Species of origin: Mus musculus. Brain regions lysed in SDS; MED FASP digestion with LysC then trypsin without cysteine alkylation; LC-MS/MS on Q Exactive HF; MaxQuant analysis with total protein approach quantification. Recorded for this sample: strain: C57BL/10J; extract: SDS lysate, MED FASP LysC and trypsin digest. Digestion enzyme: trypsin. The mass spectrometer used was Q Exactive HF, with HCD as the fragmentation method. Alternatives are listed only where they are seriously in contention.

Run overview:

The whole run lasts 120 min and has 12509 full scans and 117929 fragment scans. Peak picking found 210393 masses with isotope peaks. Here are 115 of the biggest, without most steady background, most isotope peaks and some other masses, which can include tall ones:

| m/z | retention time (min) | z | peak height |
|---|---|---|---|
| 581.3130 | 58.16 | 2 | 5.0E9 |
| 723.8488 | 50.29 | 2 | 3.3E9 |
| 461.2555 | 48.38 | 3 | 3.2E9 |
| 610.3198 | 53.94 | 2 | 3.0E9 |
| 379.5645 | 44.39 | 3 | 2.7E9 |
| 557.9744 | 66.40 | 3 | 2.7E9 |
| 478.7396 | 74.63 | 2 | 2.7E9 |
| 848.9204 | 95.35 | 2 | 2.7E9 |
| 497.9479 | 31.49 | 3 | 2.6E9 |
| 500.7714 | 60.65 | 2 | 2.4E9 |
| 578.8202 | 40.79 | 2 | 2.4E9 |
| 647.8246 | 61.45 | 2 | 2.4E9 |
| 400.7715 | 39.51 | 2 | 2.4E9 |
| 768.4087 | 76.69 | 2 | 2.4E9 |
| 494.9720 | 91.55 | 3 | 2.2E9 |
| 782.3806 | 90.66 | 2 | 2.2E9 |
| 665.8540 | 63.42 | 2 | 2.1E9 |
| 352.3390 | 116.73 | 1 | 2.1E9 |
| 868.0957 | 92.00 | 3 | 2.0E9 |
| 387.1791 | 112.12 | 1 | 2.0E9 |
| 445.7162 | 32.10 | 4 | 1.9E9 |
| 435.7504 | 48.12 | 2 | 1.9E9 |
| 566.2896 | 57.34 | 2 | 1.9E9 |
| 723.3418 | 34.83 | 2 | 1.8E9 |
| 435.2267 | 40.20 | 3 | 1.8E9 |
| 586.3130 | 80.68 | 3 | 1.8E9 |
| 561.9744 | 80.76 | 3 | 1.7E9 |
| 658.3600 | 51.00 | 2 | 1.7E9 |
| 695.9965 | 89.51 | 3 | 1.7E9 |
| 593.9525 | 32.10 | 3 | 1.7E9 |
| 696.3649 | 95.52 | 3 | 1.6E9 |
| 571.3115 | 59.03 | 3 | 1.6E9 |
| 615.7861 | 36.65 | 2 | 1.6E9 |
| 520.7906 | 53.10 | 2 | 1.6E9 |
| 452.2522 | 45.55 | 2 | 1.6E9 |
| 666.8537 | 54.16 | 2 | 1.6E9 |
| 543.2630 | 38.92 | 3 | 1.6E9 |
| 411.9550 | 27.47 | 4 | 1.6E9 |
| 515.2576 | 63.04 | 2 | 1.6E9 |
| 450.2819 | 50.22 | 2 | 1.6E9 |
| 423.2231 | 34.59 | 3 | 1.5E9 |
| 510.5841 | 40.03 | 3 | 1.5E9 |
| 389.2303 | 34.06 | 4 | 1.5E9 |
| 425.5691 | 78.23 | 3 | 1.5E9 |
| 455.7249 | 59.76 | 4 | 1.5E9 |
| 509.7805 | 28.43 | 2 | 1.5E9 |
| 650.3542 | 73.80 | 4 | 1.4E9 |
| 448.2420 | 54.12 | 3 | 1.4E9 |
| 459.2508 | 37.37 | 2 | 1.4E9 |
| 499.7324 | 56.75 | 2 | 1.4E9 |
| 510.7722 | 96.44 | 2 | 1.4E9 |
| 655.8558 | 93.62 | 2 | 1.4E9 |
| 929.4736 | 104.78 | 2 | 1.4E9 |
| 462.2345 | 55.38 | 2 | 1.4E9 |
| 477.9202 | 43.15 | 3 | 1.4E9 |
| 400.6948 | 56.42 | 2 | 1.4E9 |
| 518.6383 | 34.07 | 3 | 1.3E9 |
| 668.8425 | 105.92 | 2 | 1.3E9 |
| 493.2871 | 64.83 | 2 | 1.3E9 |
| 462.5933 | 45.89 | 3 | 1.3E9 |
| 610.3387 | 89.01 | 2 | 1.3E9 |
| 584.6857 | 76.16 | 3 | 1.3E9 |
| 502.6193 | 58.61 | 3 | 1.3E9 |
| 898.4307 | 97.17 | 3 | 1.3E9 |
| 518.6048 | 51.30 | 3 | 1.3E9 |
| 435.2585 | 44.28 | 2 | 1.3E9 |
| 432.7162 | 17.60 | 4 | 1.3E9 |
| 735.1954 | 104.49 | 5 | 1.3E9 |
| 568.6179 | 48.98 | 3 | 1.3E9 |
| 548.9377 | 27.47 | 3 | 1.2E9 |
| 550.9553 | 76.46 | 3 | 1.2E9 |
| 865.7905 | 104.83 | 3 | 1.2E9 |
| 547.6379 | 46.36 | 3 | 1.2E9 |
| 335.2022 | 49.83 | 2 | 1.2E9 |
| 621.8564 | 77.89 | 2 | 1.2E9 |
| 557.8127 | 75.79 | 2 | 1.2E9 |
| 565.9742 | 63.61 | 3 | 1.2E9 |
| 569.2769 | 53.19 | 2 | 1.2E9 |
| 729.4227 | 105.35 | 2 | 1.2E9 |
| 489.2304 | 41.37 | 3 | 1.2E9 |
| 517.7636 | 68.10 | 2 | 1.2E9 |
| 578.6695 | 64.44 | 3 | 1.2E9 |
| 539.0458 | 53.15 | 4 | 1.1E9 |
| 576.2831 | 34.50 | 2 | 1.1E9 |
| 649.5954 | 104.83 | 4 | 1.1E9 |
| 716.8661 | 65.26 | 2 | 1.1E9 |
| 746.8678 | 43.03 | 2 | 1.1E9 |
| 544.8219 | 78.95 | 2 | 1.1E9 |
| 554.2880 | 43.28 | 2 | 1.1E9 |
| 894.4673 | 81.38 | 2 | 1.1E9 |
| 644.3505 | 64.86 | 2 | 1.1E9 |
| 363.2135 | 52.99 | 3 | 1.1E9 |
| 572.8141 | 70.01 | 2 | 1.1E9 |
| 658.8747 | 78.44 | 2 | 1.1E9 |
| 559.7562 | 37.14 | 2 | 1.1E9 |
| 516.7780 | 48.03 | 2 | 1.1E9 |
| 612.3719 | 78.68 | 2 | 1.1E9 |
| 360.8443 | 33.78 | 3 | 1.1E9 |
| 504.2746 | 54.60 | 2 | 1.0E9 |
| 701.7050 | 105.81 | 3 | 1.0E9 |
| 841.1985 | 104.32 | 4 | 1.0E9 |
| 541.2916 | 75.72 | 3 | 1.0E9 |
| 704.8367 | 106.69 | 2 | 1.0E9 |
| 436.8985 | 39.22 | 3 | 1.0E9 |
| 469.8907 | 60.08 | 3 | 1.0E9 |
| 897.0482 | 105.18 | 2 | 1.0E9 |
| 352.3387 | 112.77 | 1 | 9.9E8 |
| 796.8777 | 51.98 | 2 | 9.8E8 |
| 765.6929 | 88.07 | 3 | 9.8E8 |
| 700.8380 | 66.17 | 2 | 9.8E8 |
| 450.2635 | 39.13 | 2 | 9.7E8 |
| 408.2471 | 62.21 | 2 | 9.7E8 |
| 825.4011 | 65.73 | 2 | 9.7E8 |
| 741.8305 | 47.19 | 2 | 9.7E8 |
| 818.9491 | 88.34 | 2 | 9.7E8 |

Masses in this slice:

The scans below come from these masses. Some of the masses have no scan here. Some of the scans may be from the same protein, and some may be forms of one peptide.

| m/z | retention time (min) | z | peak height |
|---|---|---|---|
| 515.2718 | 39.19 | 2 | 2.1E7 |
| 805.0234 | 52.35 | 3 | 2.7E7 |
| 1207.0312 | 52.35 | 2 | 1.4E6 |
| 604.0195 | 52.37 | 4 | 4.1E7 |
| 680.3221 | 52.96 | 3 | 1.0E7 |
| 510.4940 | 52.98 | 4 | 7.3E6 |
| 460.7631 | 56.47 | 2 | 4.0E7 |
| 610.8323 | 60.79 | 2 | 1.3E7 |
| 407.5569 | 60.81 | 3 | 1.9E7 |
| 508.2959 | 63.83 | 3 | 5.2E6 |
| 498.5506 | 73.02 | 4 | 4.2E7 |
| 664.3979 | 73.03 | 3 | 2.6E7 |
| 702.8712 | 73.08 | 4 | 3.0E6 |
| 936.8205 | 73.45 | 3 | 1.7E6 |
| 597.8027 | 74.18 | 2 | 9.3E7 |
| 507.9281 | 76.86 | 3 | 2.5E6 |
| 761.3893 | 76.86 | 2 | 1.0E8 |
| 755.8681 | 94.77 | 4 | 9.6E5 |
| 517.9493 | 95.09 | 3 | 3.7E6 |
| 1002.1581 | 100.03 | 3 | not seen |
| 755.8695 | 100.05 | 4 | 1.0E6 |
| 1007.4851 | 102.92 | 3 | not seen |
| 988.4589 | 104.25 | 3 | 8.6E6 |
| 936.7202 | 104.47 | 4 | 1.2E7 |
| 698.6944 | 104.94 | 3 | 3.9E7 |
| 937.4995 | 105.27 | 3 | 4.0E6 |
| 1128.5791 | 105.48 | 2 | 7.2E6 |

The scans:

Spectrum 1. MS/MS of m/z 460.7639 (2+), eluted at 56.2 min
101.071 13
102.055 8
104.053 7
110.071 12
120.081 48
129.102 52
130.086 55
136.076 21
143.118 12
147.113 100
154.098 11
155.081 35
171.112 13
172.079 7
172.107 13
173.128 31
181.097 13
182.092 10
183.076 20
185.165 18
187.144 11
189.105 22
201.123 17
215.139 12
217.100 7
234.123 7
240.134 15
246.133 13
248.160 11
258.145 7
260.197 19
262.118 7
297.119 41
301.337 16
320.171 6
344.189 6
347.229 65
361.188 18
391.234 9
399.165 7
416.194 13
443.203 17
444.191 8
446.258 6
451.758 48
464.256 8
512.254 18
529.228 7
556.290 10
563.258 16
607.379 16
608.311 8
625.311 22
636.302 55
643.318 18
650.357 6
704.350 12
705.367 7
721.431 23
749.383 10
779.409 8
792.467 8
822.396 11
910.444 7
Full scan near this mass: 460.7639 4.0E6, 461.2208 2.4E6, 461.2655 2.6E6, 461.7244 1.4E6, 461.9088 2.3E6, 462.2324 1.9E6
Best hit: QANFISIK - high
Source protein: Transitional endoplasmic reticulum ATPase (Vcp, Q01853)
Interpreted peaks:
mz,ion
147.113,y1
260.197,y2
347.229,y3
607.379,y5
721.431,y6
792.467,y7
129.102,y1-H2O
130.086,y1-NH3
182.092,b2-H2O
183.076,b2-NH3
297.119,b3-NH3
443.203,b4-H2O
444.191,b4-NH3
556.290,b5-H2O
643.318,b6-H2O
101.071,a1
172.107,a2
451.758,prec-H2O²⁺
173.128,IS-CO internal
201.123,IS internal
234.123,NF-CO internal
262.118,NF internal
120.081,imm. F

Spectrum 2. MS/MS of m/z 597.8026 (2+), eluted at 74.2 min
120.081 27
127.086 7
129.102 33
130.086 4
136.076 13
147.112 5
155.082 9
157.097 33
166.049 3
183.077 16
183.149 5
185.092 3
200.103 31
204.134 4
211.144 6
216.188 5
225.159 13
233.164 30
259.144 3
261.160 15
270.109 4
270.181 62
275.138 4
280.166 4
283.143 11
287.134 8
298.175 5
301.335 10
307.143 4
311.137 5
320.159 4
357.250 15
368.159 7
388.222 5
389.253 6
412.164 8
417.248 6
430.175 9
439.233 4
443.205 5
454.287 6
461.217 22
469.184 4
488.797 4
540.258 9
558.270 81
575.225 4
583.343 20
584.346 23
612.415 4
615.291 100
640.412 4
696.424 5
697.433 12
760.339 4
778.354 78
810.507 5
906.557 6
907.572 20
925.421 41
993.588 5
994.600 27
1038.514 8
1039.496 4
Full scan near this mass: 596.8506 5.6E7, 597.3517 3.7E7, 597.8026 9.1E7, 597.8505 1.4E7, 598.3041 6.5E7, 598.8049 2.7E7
Best hit: GVLFYGPPGCGK - high
Source protein: Transitional endoplasmic reticulum ATPase (Vcp, Q01853)
Interpreted peaks:
mz,ion
147.112,y1
204.134,y2
307.143,y3
461.217,y5
558.270,y6
615.291,y7
778.354,y8
925.421,y9
1038.514,y10
157.097,b2
270.181,b3
417.248,b4
130.086,y1-NH3
129.102,a2
389.253,a4
127.086,GP-CO internal
155.082,GP internal
233.164,LF-CO internal
261.160,LF internal
283.143,FY-CO internal
311.137,FY internal
368.159,FYG internal
412.164,PPGCG internal
120.081,imm. F
136.076,imm. Y
Looks chimeric with: AQSPLLPEPLK/2 at m/z 596.85, with b2 200.103, b3 287.134, y3 357.250, y5 583.343, y6 696.424

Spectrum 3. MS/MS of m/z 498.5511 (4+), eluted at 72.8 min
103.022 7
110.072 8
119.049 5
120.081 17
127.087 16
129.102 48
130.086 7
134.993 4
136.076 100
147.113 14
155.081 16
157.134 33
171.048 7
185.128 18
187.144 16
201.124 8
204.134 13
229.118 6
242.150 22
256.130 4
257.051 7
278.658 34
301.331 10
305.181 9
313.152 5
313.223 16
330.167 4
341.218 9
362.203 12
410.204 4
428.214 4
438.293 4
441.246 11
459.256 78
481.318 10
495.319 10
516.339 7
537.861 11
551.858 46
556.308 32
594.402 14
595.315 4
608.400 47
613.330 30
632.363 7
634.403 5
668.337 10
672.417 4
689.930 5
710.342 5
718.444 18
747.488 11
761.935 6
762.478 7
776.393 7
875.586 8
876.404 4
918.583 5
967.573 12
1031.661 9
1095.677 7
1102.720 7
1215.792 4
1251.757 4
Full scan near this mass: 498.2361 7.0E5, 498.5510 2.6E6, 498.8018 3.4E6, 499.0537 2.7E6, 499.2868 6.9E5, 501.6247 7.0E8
Best hit: AIGVKPPRGILLYGPPGTGK - high
Source protein: Transitional endoplasmic reticulum ATPase (Vcp, Q01853)
Interpreted peaks:
mz,ion
147.113,y1
204.134,y2
305.181,y3
362.203,y4
459.256,y5
556.308,y6
278.658,y6²⁺
613.330,y7
776.393,y8
761.935,y15²⁺
185.128,b2
242.150,b3
341.218,b4
495.319,b10²⁺
551.858,b11²⁺
1215.792,b12
608.400,b12²⁺
689.930,b13²⁺
718.444,b14²⁺
129.102,y1-H2O
130.086,y1-NH3
441.246,y5-H2O
595.315,y7-H2O
157.134,a2
313.223,a4
127.087,GP-CO internal
155.081,GP internal
256.130,PGT internal
313.152,PGTG internal
410.204,PPGTG internal
634.403,PPRGIL internal
136.076,imm. Y

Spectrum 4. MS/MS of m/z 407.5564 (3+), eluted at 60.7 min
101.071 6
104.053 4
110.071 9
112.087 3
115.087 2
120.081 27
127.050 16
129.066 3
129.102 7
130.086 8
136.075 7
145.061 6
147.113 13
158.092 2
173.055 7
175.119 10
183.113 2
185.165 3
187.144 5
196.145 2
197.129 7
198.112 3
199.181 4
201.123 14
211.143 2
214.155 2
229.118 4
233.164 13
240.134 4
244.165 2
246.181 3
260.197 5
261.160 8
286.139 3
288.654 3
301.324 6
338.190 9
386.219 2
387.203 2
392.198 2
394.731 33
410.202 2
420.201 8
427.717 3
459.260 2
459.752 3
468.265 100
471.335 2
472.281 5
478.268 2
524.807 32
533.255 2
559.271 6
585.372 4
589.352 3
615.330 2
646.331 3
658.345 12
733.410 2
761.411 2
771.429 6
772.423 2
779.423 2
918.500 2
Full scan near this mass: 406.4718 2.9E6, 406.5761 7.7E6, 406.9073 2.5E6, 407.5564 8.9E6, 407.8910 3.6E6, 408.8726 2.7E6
Best hit: GDIFLVRGGMR - high
Source protein: Transitional endoplasmic reticulum ATPase (Vcp, Q01853)
Interpreted peaks:
mz,ion
175.119,y1
420.201,y4
288.654,y5²⁺
338.190,y6²⁺
394.731,y7²⁺
468.265,y8²⁺
524.807,y9²⁺
173.055,b2
286.139,b3
158.092,y1-NH3
559.271,y5-NH3
658.345,y6-NH3
771.429,y7-NH3
386.219,y7-NH3²⁺
918.500,y8-NH3
459.752,y8-NH3²⁺
145.061,a2
201.123,DI-CO internal
229.118,DI internal
233.164,IF-CO internal
261.160,IF internal
104.053,imm. M
112.087,imm. R-NH3
120.081,imm. F

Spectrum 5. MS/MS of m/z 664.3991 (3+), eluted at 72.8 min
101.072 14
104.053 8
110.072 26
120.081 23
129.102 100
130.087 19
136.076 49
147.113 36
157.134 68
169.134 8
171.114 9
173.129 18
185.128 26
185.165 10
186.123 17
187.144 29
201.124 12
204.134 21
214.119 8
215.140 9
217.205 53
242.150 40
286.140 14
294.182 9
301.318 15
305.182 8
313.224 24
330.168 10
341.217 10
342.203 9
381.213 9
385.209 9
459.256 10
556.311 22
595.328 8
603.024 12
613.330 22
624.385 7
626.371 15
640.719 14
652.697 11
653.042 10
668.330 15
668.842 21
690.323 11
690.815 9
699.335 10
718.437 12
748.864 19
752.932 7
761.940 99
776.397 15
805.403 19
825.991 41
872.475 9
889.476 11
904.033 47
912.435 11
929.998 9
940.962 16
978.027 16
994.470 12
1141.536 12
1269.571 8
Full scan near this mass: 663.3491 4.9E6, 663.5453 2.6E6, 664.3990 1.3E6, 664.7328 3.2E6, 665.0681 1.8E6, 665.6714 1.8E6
Same neutral mass as scan 3, at another charge and at about the same time. Recurring here: that scan's y1, y2, y3, y5, y6, y7, y8 and y15²⁺.
Best hit: AIGVKPPRGILLYGPPGTGK - high
Source protein: Transitional endoplasmic reticulum ATPase (Vcp, Q01853)
Interpreted peaks:
mz,ion
147.113,y1
204.134,y2
305.182,y3
459.256,y5
556.311,y6
613.330,y7
776.397,y8
889.476,y9
761.940,y15²⁺
825.991,y16²⁺
904.033,y18²⁺
603.024,y18³⁺
640.719,y19³⁺
185.128,b2
242.150,b3
341.217,b4
718.437,b14²⁺
129.102,y1-H2O
130.087,y1-NH3
186.123,y2-H2O
752.932,y15-H2O²⁺
157.134,a2
313.224,a4
171.114,IG internal
136.076,imm. Y

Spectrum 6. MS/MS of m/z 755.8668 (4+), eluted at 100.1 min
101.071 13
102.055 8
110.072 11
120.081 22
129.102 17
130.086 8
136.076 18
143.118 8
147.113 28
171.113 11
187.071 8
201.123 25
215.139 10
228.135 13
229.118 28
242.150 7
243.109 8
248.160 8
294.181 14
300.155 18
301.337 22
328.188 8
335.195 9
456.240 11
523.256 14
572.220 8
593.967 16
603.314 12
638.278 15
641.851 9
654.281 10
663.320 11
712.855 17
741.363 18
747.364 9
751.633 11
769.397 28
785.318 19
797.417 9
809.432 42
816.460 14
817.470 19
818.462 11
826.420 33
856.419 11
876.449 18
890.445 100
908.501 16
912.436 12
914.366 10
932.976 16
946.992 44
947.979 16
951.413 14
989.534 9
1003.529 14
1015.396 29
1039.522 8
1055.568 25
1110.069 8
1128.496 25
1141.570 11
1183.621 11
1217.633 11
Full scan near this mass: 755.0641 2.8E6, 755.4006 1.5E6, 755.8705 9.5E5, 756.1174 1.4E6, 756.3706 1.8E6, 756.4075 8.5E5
Best hit: ARGGNIGDGGGAADRVINQILTEM[Oxidation]DGMSTK - fairly high / ARGGNIGDGGGAADRVINQILTEMDGM[Oxidation]STK - very low
Source protein: Transitional endoplasmic reticulum ATPase (Vcp, Q01853)
Interpreted peaks (top candidate):
mz,ion
147.113,y1
248.160,y2
335.195,y3
523.256,y5
638.278,y6
785.318,y7
914.366,y8
1015.396,y9
1128.496,y10
456.240,b5
741.363,b8
912.436,b11
663.320,b15²⁺
712.855,b16²⁺
769.397,b17²⁺
826.420,b18²⁺
890.445,b19²⁺
593.967,b19³⁺
946.992,b20²⁺
1003.529,b21²⁺
129.102,y1-H2O
130.086,y1-NH3
951.413,y9-CH4SO
1110.069,b23-NH3²⁺
143.118,IG-CO internal
171.113,IG internal
187.071,AD internal
215.139,LT internal
228.135,NI internal
242.150,QI internal
243.109,NQ internal
101.071,imm. Q
102.055,imm. E
Looks chimeric with: DIVQFVPFRDFK/2 at m/z 755.91, with b2 229.118, y2 294.181, b3 328.188, b5 603.314, y6 809.432, y7 908.501, y8 1055.568, y9 1183.621, b10 1217.633

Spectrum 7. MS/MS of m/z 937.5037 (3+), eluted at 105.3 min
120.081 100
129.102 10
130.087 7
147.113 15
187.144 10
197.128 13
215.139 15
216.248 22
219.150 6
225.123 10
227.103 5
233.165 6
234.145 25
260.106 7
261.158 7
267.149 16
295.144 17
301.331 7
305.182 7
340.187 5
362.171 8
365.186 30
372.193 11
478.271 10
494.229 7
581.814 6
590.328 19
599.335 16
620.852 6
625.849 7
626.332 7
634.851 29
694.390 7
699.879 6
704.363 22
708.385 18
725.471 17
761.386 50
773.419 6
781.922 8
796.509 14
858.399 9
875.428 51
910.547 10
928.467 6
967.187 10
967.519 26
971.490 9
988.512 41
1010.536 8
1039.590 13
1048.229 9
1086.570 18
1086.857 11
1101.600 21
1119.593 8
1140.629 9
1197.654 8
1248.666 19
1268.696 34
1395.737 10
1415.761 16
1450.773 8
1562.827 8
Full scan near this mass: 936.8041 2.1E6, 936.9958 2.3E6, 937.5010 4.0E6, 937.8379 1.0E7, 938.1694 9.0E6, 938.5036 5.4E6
Best hit: TLIARAVANETGAFFFLINGPEIMSK - high
Source protein: Transitional endoplasmic reticulum ATPase (Vcp, Q01853)
Interpreted peaks:
mz,ion
147.113,y1
234.145,y2
365.186,y3
478.271,y4
704.363,y6
761.386,y7
875.428,y8
988.512,y9
1101.600,y10
1248.666,y11
1395.737,y12
215.139,b2
725.471,b7
796.509,b8
910.547,b9
1039.590,b10
1140.629,b11
1197.654,b12
599.335,b12²⁺
1268.696,b13
634.851,b13²⁺
1415.761,b14
708.385,b14²⁺
1562.827,b15
781.922,b15²⁺
129.102,y1-H2O
130.087,y1-NH3
372.193,y7-H2O²⁺
858.399,y8-NH3
971.490,y9-NH3
197.128,b2-H2O
590.328,b12-H2O²⁺
625.849,b13-H2O²⁺
626.332,b13-NH3²⁺
187.144,a2
227.103,PE internal
233.165,FL-CO internal
261.158,FL internal
267.149,FF-CO internal
295.144,FF internal
340.187,PEI internal
120.081,imm. F

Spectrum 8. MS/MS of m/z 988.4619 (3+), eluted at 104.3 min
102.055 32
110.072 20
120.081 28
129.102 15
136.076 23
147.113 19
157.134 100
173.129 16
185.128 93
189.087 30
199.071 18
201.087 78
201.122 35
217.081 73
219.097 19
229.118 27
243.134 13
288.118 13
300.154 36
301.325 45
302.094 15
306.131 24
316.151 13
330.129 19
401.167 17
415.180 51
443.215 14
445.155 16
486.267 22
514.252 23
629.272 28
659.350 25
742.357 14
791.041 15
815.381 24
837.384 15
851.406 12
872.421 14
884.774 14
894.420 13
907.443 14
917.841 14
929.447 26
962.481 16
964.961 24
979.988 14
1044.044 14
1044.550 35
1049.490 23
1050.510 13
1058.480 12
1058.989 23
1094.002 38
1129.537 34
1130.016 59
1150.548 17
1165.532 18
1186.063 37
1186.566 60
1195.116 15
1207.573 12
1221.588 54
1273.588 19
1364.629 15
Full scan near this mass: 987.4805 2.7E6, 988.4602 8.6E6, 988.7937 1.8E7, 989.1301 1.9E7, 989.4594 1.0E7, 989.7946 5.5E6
Best hit: LADDVDLEQVANETHGHVGADLAALCSEA - fairly high
Source protein: Transitional endoplasmic reticulum ATPase (Vcp, Q01853)
Interpreted peaks:
mz,ion
219.097,y2
306.131,y3
185.128,b2
300.154,b3
415.180,b4
514.252,b5
629.272,b6
742.357,b7
1094.002,b21²⁺
1150.548,b22²⁺
1186.063,b23²⁺
1221.588,b24²⁺
201.087,y2-H2O
288.118,y3-H2O
1364.629,b27-NH3²⁺
157.134,a2
330.129,DDV internal
401.167,ADDV internal
443.215,DVDL internal
445.155,DDVD internal
102.055,imm. E
110.072,imm. H
1186.566,b23²⁺+i

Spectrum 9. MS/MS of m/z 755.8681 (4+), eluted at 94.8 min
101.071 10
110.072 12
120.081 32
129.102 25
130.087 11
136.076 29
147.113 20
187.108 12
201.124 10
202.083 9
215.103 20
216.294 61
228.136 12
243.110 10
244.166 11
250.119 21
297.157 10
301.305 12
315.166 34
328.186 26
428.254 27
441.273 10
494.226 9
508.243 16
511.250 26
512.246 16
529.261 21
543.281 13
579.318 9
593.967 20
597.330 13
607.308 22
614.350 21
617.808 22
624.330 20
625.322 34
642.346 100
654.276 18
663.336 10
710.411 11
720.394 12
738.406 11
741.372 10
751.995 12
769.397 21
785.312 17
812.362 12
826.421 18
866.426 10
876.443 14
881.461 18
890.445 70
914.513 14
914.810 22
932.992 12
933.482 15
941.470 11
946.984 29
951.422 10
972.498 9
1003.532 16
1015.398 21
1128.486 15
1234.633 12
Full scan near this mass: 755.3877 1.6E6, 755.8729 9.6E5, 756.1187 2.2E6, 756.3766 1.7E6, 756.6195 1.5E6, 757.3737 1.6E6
Same precursor as scan 6, but 5 min earlier. A modification may sit on another residue here, which would move the fragments between the two sites. Recurring here: that scan's b19²⁺, b19³⁺, b20²⁺, b21²⁺, y1, y7, y9 and y10.
Best hit: ARGGNIGDGGGAADRVINQILTEMDGM[Oxidation]STK - fairly high
Source protein: Transitional endoplasmic reticulum ATPase (Vcp, Q01853)
Interpreted peaks:
mz,ion
147.113,y1
654.276,y6
785.312,y7
1015.398,y9
1128.486,y10
741.372,b8
769.397,b17²⁺
826.421,b18²⁺
890.445,b19²⁺
593.967,b19³⁺
946.984,b20²⁺
1003.532,b21²⁺
129.102,y1-H2O
130.087,y1-NH3
243.110,GGGA internal
101.071,imm. Q

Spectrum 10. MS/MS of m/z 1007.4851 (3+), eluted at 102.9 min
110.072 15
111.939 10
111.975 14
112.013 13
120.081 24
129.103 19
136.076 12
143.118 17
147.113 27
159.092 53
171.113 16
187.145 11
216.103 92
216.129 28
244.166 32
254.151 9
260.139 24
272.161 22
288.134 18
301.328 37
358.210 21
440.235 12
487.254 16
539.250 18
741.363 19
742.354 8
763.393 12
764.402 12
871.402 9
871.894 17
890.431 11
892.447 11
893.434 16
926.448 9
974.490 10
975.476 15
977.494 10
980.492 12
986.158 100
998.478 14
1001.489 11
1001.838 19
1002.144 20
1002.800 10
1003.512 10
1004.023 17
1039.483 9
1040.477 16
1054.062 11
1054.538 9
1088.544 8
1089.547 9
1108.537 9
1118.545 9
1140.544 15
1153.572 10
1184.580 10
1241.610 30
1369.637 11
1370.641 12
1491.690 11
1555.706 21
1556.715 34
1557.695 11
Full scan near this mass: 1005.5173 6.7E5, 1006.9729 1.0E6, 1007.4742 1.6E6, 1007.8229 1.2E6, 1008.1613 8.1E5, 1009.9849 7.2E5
The same neutral mass as scan 6, in a different charge state, but 3 min later. A modification may sit on another residue here, which would move the fragments between the two sites. The peaks in common include that scan's b8, b19²⁺, b21²⁺ and y1.
Best hit: ARGGNIGDGGGAADRVINQILTEMDGM[Oxidation]STK - fairly high
Source protein: Transitional endoplasmic reticulum ATPase (Vcp, Q01853)
Interpreted peaks:
mz,ion
147.113,y1
539.250,y5
1369.637,y12
742.354,y13²⁺
1140.544,y22²⁺
741.363,b8
890.431,b19²⁺
1003.512,b21²⁺
1054.062,b22²⁺
1241.610,b25²⁺
129.103,y1-H2O
159.092,y3-H2O²⁺
975.476,y17-NH3²⁺
986.158,prec-CH4SO³⁺
1001.489,prec-H2O³⁺
1370.641,y12+i
Looks chimeric with: GITWGEDTLM[Oxidation]EYLENPK/2 at m/z 1006.47, with b2 171.113, y2 244.166, b3 272.161, y3 358.210, y4 487.254, y7 892.447, y8 1039.483

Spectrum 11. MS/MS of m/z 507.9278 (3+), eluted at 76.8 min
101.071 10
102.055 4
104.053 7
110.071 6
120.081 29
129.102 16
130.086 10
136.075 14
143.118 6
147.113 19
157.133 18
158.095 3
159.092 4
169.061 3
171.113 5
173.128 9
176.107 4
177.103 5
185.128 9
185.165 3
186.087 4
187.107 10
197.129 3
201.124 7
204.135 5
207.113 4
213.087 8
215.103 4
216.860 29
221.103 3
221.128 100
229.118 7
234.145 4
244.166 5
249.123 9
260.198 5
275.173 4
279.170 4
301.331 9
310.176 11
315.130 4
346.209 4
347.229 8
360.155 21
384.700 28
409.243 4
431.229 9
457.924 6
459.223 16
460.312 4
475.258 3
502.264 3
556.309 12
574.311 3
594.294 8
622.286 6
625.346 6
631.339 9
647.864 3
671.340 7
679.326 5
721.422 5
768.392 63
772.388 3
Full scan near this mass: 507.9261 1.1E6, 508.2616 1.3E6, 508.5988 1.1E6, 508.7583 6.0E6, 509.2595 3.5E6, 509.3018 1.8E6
Against scan 1, this peptide measures about 601.25 Da heavier. Shared peaks include that scan's y1, y2, y3 and y6.
Best hit: AIANECQANFISIK - fairly high
Source protein: Transitional endoplasmic reticulum ATPase (Vcp, Q01853)
Interpreted peaks:
mz,ion
147.113,y1
260.198,y2
347.229,y3
460.312,y4
721.422,y6
185.128,b2
129.102,y1-H2O
130.086,y1-NH3
157.133,a2
101.071,imm. Q
102.055,imm. E
120.081,imm. F
Looks chimeric with: TFPDFVYK/2 at m/z 508.76, with b2 249.123, y2 310.176, y3 409.243, y4 556.309, y5 671.340, y6 768.392

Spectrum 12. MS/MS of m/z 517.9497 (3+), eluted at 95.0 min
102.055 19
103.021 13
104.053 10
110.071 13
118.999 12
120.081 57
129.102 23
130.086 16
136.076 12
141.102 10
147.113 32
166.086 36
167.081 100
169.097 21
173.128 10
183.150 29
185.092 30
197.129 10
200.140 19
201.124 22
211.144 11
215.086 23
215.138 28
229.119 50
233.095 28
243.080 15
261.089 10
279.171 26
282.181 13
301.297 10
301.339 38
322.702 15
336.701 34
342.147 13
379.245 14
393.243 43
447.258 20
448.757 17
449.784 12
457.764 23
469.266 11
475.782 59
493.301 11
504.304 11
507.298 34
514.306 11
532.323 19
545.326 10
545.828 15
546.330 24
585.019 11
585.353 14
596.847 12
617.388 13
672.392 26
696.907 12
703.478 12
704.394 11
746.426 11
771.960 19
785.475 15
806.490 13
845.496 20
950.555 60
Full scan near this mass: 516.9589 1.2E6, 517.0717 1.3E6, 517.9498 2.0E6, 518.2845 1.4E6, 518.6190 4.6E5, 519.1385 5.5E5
Best hit: EMVELPLRHPALF - high
Source protein: Transitional endoplasmic reticulum ATPase (Vcp, Q01853)
Interpreted peaks:
mz,ion
166.086,y1
279.171,y2
447.258,y4
950.555,y8
475.782,y8²⁺
532.323,y9²⁺
596.847,y10²⁺
261.089,b2
243.080,b2-H2O
342.147,b3-H2O
102.055,a1
233.095,a2
282.181,PAL internal
504.304,PLRH internal
672.392,PLRHPA internal
104.053,imm. M
110.071,imm. H
120.081,imm. F

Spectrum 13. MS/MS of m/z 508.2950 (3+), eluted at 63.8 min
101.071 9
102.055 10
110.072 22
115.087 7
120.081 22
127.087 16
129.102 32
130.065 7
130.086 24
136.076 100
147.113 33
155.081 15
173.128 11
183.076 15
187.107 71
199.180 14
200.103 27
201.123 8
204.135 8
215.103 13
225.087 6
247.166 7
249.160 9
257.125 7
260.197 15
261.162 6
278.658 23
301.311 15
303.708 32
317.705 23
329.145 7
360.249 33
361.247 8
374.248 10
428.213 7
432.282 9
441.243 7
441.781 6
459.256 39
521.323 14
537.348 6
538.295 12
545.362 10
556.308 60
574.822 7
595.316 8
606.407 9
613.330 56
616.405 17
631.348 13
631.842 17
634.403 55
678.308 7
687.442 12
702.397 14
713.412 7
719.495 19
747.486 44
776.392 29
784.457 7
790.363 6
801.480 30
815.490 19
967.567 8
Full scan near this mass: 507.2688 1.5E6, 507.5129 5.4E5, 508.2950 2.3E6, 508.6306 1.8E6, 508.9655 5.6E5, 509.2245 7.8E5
Relative to scan 3, this peptide measures about 468.31 Da lighter. Recurring here: scan 3's y1, y2, y5, y6, y6²⁺, y7 and y8. Shifted by that mass, divided by the ion's charge: that scan's b10²⁺ to 261.162 (b5²⁺ here), b11²⁺ to 317.705 (b6²⁺ here), b12 to 747.486 (b7 here), b12²⁺ to 374.248 (b7²⁺ here).
Best hit: PPRGILLYGPPGTGK - high
Source protein: Transitional endoplasmic reticulum ATPase (Vcp, Q01853)
Interpreted peaks:
mz,ion
147.113,y1
204.135,y2
459.256,y5
556.308,y6
278.658,y6²⁺
613.330,y7
776.392,y8
713.412,y14²⁺
521.323,b5
261.162,b5²⁺
634.403,b6
317.705,b6²⁺
747.486,b7
374.248,b7²⁺
967.567,b9
129.102,y1-H2O
130.086,y1-NH3
187.107,y2-NH3
441.243,y5-H2O
538.295,y6-H2O
595.316,y7-H2O
606.407,a6
719.495,a7
127.087,GP-CO internal
155.081,GP internal
537.348,PRGIL internal
136.076,imm. Y

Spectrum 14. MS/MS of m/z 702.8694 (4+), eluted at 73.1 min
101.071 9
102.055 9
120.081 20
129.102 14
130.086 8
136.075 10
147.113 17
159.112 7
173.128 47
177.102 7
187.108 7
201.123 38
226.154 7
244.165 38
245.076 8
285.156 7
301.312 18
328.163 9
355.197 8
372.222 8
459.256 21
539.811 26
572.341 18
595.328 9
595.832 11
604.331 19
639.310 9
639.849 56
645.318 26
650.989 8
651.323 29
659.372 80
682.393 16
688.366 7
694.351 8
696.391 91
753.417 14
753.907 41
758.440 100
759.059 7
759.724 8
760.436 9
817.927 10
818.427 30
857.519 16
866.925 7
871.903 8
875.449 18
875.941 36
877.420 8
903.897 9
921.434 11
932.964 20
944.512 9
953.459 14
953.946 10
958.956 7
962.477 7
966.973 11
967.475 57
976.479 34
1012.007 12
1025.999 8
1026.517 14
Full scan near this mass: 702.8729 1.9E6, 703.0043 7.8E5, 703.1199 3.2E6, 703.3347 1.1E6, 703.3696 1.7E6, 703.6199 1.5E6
Best hit: NRPNRLIVDEAIN[Deamidated]EDNSVVSLSQPK - fairly high
Source protein: Transitional endoplasmic reticulum ATPase (Vcp, Q01853)
Interpreted peaks:
mz,ion
147.113,y1
244.165,y2
372.222,y3
459.256,y4
572.341,y5
659.372,y6
758.440,y7
857.519,y8
539.811,b9²⁺
604.331,b10²⁺
639.849,b11²⁺
696.391,b12²⁺
753.907,b13²⁺
818.427,b14²⁺
875.941,b15²⁺
932.964,b16²⁺
976.479,b17²⁺
651.323,b17³⁺
129.102,y1-H2O
130.086,y1-NH3
226.154,y2-H2O
355.197,y3-NH3
595.328,b10-H2O²⁺
866.925,b15-H2O²⁺
967.475,b17-H2O²⁺
159.112,SV-CO internal
173.128,SL-CO internal
187.108,SV internal
201.123,SL internal
245.076,DE internal
101.071,imm. Q
102.055,imm. E
595.832,b10-H2O²⁺+i

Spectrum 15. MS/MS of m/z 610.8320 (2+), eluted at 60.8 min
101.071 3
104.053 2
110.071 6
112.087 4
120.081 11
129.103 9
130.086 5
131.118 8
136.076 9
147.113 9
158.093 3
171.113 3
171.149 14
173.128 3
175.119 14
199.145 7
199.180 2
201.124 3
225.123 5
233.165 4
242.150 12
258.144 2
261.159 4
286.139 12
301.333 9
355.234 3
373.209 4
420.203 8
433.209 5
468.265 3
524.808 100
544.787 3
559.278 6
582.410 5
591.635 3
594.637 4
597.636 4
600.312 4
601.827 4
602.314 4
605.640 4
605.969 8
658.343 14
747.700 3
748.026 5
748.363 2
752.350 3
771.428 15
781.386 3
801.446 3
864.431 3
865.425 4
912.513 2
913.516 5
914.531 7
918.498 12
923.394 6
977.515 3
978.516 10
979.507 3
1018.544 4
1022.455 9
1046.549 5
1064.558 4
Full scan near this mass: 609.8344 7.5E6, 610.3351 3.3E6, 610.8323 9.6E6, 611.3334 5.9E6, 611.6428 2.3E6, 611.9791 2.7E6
Same neutral mass as scan 4, at another charge and at about the same time. The peaks in common include scan 4's b3, y1, y4, y8²⁺ and y9²⁺.
Best hit: GDIFLVRGGMR - high
Source protein: Transitional endoplasmic reticulum ATPase (Vcp, Q01853)
Interpreted peaks:
mz,ion
175.119,y1
420.203,y4
468.265,y8²⁺
524.808,y9²⁺
286.139,b3
433.209,b4
1046.549,b10
158.093,y1-NH3
559.278,y5-NH3
658.343,y6-NH3
771.428,y7-NH3
918.498,y8-NH3
258.144,a3
1018.544,a10
601.827,prec-H2O²⁺
602.314,prec-NH3²⁺
233.165,IF-CO internal
261.159,IF internal
104.053,imm. M
112.087,imm. R-NH3
120.081,imm. F

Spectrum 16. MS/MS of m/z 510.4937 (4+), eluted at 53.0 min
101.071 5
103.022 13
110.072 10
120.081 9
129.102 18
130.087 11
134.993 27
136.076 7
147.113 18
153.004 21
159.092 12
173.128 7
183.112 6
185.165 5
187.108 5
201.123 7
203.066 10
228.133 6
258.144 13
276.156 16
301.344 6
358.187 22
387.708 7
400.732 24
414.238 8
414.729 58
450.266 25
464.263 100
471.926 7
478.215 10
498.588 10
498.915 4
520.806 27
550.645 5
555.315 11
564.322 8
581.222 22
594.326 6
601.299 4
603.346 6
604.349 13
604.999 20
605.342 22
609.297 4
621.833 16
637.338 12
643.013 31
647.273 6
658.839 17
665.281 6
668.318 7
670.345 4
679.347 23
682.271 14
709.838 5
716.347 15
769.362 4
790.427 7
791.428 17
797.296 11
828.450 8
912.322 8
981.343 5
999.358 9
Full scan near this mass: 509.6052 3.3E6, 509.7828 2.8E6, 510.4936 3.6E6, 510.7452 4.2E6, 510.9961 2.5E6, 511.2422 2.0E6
Best hit: RREAVCIVLSDDTCSDEK - high
Source protein: Transitional endoplasmic reticulum ATPase (Vcp, Q01853)
Interpreted peaks:
mz,ion
147.113,y1
276.156,y2
478.215,y4
581.222,y5
682.271,y6
797.296,y7
912.322,y8
999.358,y9
358.187,b6²⁺
828.450,b7
414.729,b7²⁺
464.263,b8²⁺
520.806,b9²⁺
564.322,b10²⁺
621.833,b11²⁺
679.347,b12²⁺
129.102,y1-H2O
130.087,y1-NH3
258.144,y2-H2O
981.343,y9-H2O
555.315,b10-H2O²⁺
670.345,b12-H2O²⁺
173.128,LS-CO internal
183.112,LS-H2O internal
201.123,LS internal
203.066,SD internal

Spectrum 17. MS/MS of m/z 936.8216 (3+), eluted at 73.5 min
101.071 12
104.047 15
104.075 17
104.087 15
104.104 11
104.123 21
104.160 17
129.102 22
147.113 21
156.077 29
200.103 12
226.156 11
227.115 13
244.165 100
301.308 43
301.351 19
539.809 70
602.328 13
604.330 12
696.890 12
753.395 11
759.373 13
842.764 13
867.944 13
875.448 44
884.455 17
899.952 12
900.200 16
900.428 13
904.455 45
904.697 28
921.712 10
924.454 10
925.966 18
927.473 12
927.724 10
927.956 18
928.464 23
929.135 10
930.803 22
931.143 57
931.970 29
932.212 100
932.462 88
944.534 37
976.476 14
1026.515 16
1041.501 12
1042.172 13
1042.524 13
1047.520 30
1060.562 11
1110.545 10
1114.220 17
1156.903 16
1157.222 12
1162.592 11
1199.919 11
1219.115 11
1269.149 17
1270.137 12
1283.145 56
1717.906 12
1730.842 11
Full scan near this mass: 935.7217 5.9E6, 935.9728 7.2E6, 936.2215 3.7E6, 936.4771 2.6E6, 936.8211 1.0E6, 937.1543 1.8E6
Same neutral mass as scan 14, in a different charge state and at about the same time. A modification may sit on another residue here, which would move the fragments between the two sites. Recurring here: that scan's b9²⁺, b10²⁺, b17²⁺, y1 and y2.
Best hit: NRPNRLIVDEAINEDN[Deamidated]SVVSLSQPK - medium
Source protein: Transitional endoplasmic reticulum ATPase (Vcp, Q01853), if the peptide is right
Interpreted peaks:
mz,ion
147.113,y1
244.165,y2
944.534,y9
1730.842,y16
539.809,b9²⁺
604.330,b10²⁺
875.448,b15²⁺
976.476,b17²⁺
1219.115,b22²⁺
1283.145,b23²⁺
129.102,y1-H2O
226.156,y2-H2O
924.454,b16-NH3²⁺
1110.545,b20-NH3²⁺
931.143,prec-NH3³⁺
101.071,imm. Q

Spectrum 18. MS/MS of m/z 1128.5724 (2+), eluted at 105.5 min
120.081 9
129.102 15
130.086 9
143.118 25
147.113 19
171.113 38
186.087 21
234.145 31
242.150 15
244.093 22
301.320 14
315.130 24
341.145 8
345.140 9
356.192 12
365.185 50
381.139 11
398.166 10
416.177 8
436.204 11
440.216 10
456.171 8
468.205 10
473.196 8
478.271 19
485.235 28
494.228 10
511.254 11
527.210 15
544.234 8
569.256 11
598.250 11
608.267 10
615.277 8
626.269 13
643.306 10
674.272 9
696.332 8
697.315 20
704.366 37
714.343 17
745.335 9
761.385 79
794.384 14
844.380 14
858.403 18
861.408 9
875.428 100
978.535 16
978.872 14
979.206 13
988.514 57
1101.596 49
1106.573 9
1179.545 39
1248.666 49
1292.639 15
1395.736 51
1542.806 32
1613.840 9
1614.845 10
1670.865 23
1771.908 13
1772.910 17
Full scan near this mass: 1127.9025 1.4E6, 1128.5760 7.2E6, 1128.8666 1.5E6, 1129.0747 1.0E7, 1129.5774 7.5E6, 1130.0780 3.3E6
Against scan 7, this peptide measures about 554.36 Da lighter. The peaks in common include scan 7's y4, y6, y7, y8, y9, y10, y11 and y12. Shifted by that mass: scan 7's b7 to 171.113 (b2 here), b8 to 242.150 (b3 here), b9 to 356.192 (b4 here), b10 to 485.235 (b5 here), b12 to 643.306 (b7 here).
Best hit: AVANETGAFFFLINGPEIMSK - high
Source protein: Transitional endoplasmic reticulum ATPase (Vcp, Q01853)
Interpreted peaks:
mz,ion
147.113,y1
234.145,y2
365.185,y3
478.271,y4
704.366,y6
761.385,y7
875.428,y8
988.514,y9
1101.596,y10
1248.666,y11
1395.736,y12
1542.806,y13
1613.840,y14
1670.865,y15
1771.908,y16
171.113,b2
242.150,b3
356.192,b4
485.235,b5
643.306,b7
714.343,b8
861.408,b9
129.102,y1-H2O
130.086,y1-NH3
858.403,y8-NH3
468.205,b5-NH3
569.256,b6-NH3
696.332,b8-H2O
697.315,b8-NH3
844.380,b9-NH3
143.118,a2
186.087,AN internal
244.093,NE internal
315.130,ANE internal
345.140,NET internal
398.166,NGPE internal
416.177,ANET internal
120.081,imm. F
1614.845,y14+i
1772.910,y16+i

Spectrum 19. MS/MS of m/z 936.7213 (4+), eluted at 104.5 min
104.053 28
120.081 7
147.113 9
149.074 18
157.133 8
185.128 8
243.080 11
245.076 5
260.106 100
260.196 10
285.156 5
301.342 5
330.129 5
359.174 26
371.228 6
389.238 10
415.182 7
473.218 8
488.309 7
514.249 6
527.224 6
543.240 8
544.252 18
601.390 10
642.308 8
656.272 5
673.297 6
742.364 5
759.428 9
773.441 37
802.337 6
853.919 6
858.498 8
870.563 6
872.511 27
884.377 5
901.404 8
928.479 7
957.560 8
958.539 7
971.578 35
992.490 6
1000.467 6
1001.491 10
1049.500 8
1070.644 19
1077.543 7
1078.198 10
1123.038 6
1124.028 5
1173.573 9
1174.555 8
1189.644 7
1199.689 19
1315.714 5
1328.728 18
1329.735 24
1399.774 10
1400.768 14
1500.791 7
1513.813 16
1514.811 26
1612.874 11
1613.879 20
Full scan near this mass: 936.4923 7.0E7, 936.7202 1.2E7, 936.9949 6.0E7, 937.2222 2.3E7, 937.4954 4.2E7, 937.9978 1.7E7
Relative to scan 8, the neutral mass is about 780.49 Da heavier. Shared peaks include that scan's b2, b4, b5 and b7.
Best hit: LADDVDLEQVANETHGHVGADLAALCSEAALQAIRK - low
Source protein: Transitional endoplasmic reticulum ATPase (Vcp, Q01853), if the peptide is right
Interpreted peaks:
mz,ion
147.113,y1
870.563,y8
1189.644,y11
1001.491,y29³⁺
1077.543,y31³⁺
185.128,b2
415.182,b4
514.249,b5
742.364,b7
157.133,a2
Looks chimeric with: MQINAEEVVVGDLVEVK/2 at m/z 936.49, with b2 260.106, y7 759.428, y8 858.498, y9 957.560, y15 1612.874

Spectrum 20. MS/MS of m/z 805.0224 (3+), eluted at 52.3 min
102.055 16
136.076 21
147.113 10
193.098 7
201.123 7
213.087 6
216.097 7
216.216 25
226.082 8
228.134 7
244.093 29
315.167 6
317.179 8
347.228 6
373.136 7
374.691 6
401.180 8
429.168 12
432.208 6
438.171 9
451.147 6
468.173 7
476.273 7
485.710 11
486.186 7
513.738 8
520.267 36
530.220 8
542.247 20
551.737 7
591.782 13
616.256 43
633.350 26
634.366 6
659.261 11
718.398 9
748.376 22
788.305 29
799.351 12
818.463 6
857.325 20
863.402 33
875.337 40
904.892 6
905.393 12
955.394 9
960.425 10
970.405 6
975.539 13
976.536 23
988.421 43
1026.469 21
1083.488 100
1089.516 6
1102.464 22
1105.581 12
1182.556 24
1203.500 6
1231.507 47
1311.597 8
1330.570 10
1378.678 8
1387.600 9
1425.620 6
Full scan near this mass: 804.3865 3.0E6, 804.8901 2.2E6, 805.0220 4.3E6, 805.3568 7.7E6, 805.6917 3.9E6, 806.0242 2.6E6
Best hit: REDEEESLNEVGYDDIGGCRK - high
Source protein: Transitional endoplasmic reticulum ATPase (Vcp, Q01853)
Interpreted peaks:
mz,ion
147.113,y1
520.267,y5
633.350,y6
317.179,y6²⁺
748.376,y7
374.691,y7²⁺
863.402,y8
432.208,y8²⁺
1026.469,y9
513.738,y9²⁺
1083.488,y10
542.247,y10²⁺
1182.556,y11
591.782,y11²⁺
1311.597,y12
401.180,b3
530.220,b4
659.261,b5
788.305,b6
875.337,b7
438.171,b7²⁺
988.421,b8
1102.464,b9
551.737,b9²⁺
1231.507,b10
616.256,b10²⁺
1330.570,b11
1387.600,b12
857.325,b7-H2O
429.168,b7-H2O²⁺
970.405,b8-H2O
485.710,b8-H2O²⁺
960.425,a8
799.351,prec-NH3³⁺
201.123,SL internal
216.097,NE-CO internal
226.082,NE-H2O internal
228.134,LN internal
244.093,NE internal
315.167,SLN internal
451.147,GYDD internal
102.055,imm. E
136.076,imm. Y

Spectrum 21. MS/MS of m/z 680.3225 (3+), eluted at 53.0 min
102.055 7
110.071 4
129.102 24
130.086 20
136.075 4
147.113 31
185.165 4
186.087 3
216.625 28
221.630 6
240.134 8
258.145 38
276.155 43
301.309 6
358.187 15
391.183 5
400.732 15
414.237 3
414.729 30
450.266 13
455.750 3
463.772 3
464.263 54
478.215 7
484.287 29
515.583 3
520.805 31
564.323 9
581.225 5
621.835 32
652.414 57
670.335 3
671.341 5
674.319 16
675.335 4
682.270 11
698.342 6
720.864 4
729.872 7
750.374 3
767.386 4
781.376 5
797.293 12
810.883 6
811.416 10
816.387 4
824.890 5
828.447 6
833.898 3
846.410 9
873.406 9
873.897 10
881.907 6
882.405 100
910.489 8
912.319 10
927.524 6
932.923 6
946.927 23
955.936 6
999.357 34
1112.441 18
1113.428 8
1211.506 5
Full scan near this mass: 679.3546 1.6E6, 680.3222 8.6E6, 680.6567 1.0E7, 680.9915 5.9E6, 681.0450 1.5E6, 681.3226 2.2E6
Same neutral mass as scan 16, at another charge and at about the same time. Recurring here: that scan's y1, y2, y4, y5, y6, y7, y8 and y9.
Best hit: RREAVCIVLSDDTCSDEK - high
Source protein: Transitional endoplasmic reticulum ATPase (Vcp, Q01853)
Interpreted peaks:
mz,ion
147.113,y1
276.155,y2
391.183,y3
478.215,y4
581.225,y5
682.270,y6
797.293,y7
912.319,y8
999.357,y9
1112.441,y10
1211.506,y11
221.630,b3²⁺
358.187,b6²⁺
828.447,b7
414.729,b7²⁺
927.524,b8
464.263,b8²⁺
520.805,b9²⁺
564.323,b10²⁺
621.835,b11²⁺
729.872,b13²⁺
781.376,b14²⁺
824.890,b15²⁺
882.405,b16²⁺
946.927,b17²⁺
129.102,y1-H2O
130.086,y1-NH3
258.145,y2-H2O
932.923,y17-H2O²⁺
698.342,b6-NH3
811.416,b7-NH3
910.489,b8-NH3
455.750,b8-NH3²⁺
720.864,b13-H2O²⁺
873.406,b16-H2O²⁺
873.897,b16-NH3²⁺
674.319,prec-H2O³⁺
102.055,imm. E

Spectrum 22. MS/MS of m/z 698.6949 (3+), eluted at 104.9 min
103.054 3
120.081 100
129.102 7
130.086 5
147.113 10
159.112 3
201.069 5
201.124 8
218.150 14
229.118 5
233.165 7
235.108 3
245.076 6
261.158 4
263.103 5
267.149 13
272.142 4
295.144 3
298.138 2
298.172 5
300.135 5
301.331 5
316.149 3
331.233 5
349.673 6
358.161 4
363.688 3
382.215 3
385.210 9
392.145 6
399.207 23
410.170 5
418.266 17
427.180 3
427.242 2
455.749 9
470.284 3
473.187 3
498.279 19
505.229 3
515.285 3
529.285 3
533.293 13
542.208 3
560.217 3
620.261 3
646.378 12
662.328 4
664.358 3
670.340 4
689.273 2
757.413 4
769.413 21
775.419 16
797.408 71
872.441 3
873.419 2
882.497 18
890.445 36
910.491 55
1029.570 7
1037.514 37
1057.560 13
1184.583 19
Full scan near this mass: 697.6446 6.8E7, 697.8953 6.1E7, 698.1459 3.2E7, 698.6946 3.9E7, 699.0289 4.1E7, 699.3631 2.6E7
Best hit: ARQAAPCVLFFDELDSIAK - high
Source protein: Transitional endoplasmic reticulum ATPase (Vcp, Q01853)
Interpreted peaks:
mz,ion
147.113,y1
218.150,y2
331.233,y3
418.266,y4
533.293,y5
267.149,y5²⁺
646.378,y6
775.419,y7
890.445,y8
1037.514,y9
1184.583,y10
427.242,b4
498.279,b5
298.172,b6²⁺
349.673,b7²⁺
797.408,b8
399.207,b8²⁺
910.491,b9
455.749,b9²⁺
1057.560,b10
529.285,b10²⁺
129.102,y1-H2O
130.086,y1-NH3
201.124,y2-NH3
515.285,y5-H2O
757.413,y7-H2O
872.441,y8-H2O
873.419,y8-NH3
470.284,a5
769.413,a8
882.497,a9
1029.570,a10
201.069,PC internal
229.118,LD internal
233.165,LF-CO internal
235.108,FD-CO internal
245.076,DE internal
261.158,LF internal
263.103,FD internal
295.144,FF internal
298.138,LDS-H2O internal
300.135,PCV internal
316.149,LDS internal
358.161,DEL internal
392.145,FDE internal
410.170,FFD internal
473.187,DELD internal
505.229,FDEL internal
120.081,imm. F

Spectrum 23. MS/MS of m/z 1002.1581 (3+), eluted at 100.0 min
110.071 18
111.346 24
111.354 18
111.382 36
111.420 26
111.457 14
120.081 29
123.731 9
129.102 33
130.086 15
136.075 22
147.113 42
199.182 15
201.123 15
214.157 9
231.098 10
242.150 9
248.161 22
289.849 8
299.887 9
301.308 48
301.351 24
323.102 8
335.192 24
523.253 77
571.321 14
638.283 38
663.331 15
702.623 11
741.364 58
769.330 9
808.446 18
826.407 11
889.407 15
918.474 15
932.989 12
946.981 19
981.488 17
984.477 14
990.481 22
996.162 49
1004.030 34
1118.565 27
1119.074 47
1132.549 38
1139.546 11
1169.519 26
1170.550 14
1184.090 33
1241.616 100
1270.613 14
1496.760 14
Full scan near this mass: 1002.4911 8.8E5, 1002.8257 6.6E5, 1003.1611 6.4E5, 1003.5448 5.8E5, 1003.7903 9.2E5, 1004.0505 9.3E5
Compared with scan 10, this peptide measures about 15.98 Da lighter. The peaks in common include that scan's b8, b25²⁺ and y1. Shifted by that mass, divided by the ion's charge: that scan's y22²⁺ to 1132.549.
Best hit: ARGGNIGDGGGAADRVINQILTEMDGMSTK - fairly high
Source protein: Transitional endoplasmic reticulum ATPase (Vcp, Q01853)
Interpreted peaks:
mz,ion
147.113,y1
248.161,y2
335.192,y3
523.253,y5
638.283,y6
769.330,y7
918.474,y16²⁺
1132.549,y22²⁺
741.364,b8
1169.519,b14
663.331,b15²⁺
826.407,b18²⁺
946.981,b20²⁺
1118.565,b23²⁺
1184.090,b24²⁺
1241.616,b25²⁺
129.102,y1-H2O
130.086,y1-NH3
996.162,prec-H2O³⁺
214.157,QI-CO internal
231.098,TE internal
242.150,QI internal
1119.074,b23²⁺+i

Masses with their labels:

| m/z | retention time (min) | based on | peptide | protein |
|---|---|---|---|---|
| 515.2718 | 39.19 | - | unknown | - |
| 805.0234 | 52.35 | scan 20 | REDEEESLNEVGYDDIGGCRK | Vcp |
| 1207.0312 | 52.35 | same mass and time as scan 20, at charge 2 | REDEEESLNEVGYDDIGGCRK | Vcp |
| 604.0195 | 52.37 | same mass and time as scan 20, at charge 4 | REDEEESLNEVGYDDIGGCRK | Vcp |
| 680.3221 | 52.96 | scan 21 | RREAVCIVLSDDTCSDEK | Vcp |
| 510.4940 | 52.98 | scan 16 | RREAVCIVLSDDTCSDEK | Vcp |
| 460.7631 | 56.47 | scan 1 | QANFISIK | Vcp |
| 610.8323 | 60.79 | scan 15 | GDIFLVRGGMR | Vcp |
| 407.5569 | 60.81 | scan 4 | GDIFLVRGGMR | Vcp |
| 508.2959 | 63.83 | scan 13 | PPRGILLYGPPGTGK | Vcp |
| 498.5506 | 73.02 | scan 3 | AIGVKPPRGILLYGPPGTGK | Vcp |
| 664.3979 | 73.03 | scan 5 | AIGVKPPRGILLYGPPGTGK | Vcp |
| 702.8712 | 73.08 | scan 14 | NRPNRLIVDEAIN[Deamidated]EDNSVVSLSQPK | Vcp |
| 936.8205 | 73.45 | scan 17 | NRPNRLIVDEAINEDN[Deamidated]SVVSLSQPK (uncertain) | Vcp, if the peptide is right |
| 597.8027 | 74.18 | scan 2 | GVLFYGPPGCGK | Vcp |
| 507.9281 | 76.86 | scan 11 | AIANECQANFISIK | Vcp |
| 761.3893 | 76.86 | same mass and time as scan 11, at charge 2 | AIANECQANFISIK | Vcp |
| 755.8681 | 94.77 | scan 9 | ARGGNIGDGGGAADRVINQILTEMDGM[Oxidation]STK | Vcp |
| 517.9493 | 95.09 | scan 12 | EMVELPLRHPALF | Vcp |
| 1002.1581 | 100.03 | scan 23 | ARGGNIGDGGGAADRVINQILTEMDGMSTK | Vcp |
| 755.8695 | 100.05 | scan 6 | ARGGNIGDGGGAADRVINQILTEM[Oxidation]DGMSTK (site uncertain) | Vcp |
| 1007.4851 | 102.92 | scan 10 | ARGGNIGDGGGAADRVINQILTEMDGM[Oxidation]STK | Vcp |
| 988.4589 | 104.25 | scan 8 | LADDVDLEQVANETHGHVGADLAALCSEA | Vcp |
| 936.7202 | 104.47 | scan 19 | LADDVDLEQVANETHGHVGADLAALCSEAALQAIRK (uncertain) | Vcp, if the peptide is right |
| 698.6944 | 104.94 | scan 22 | ARQAAPCVLFFDELDSIAK | Vcp |
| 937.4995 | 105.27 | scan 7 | TLIARAVANETGAFFFLINGPEIMSK | Vcp |
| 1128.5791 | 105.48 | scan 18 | AVANETGAFFFLINGPEIMSK | Vcp |

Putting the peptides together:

- Scans 1, 2, 3, 4, 5, 6, 7, 8, 9, 10, 11, 12, 13, 14, 15, 16, 18, 20, 21, 22 and 23: 15 peptides of Transitional endoplasmic reticulum ATPase (Vcp, Q01853). These scans cover residues 21-45, 64-81, 149-159, 191-211, 218-230, 232-277, 390-418, 513-524, 530-543 and 566-614 of its 806 residues. Scans 17 and 19 may belong here too.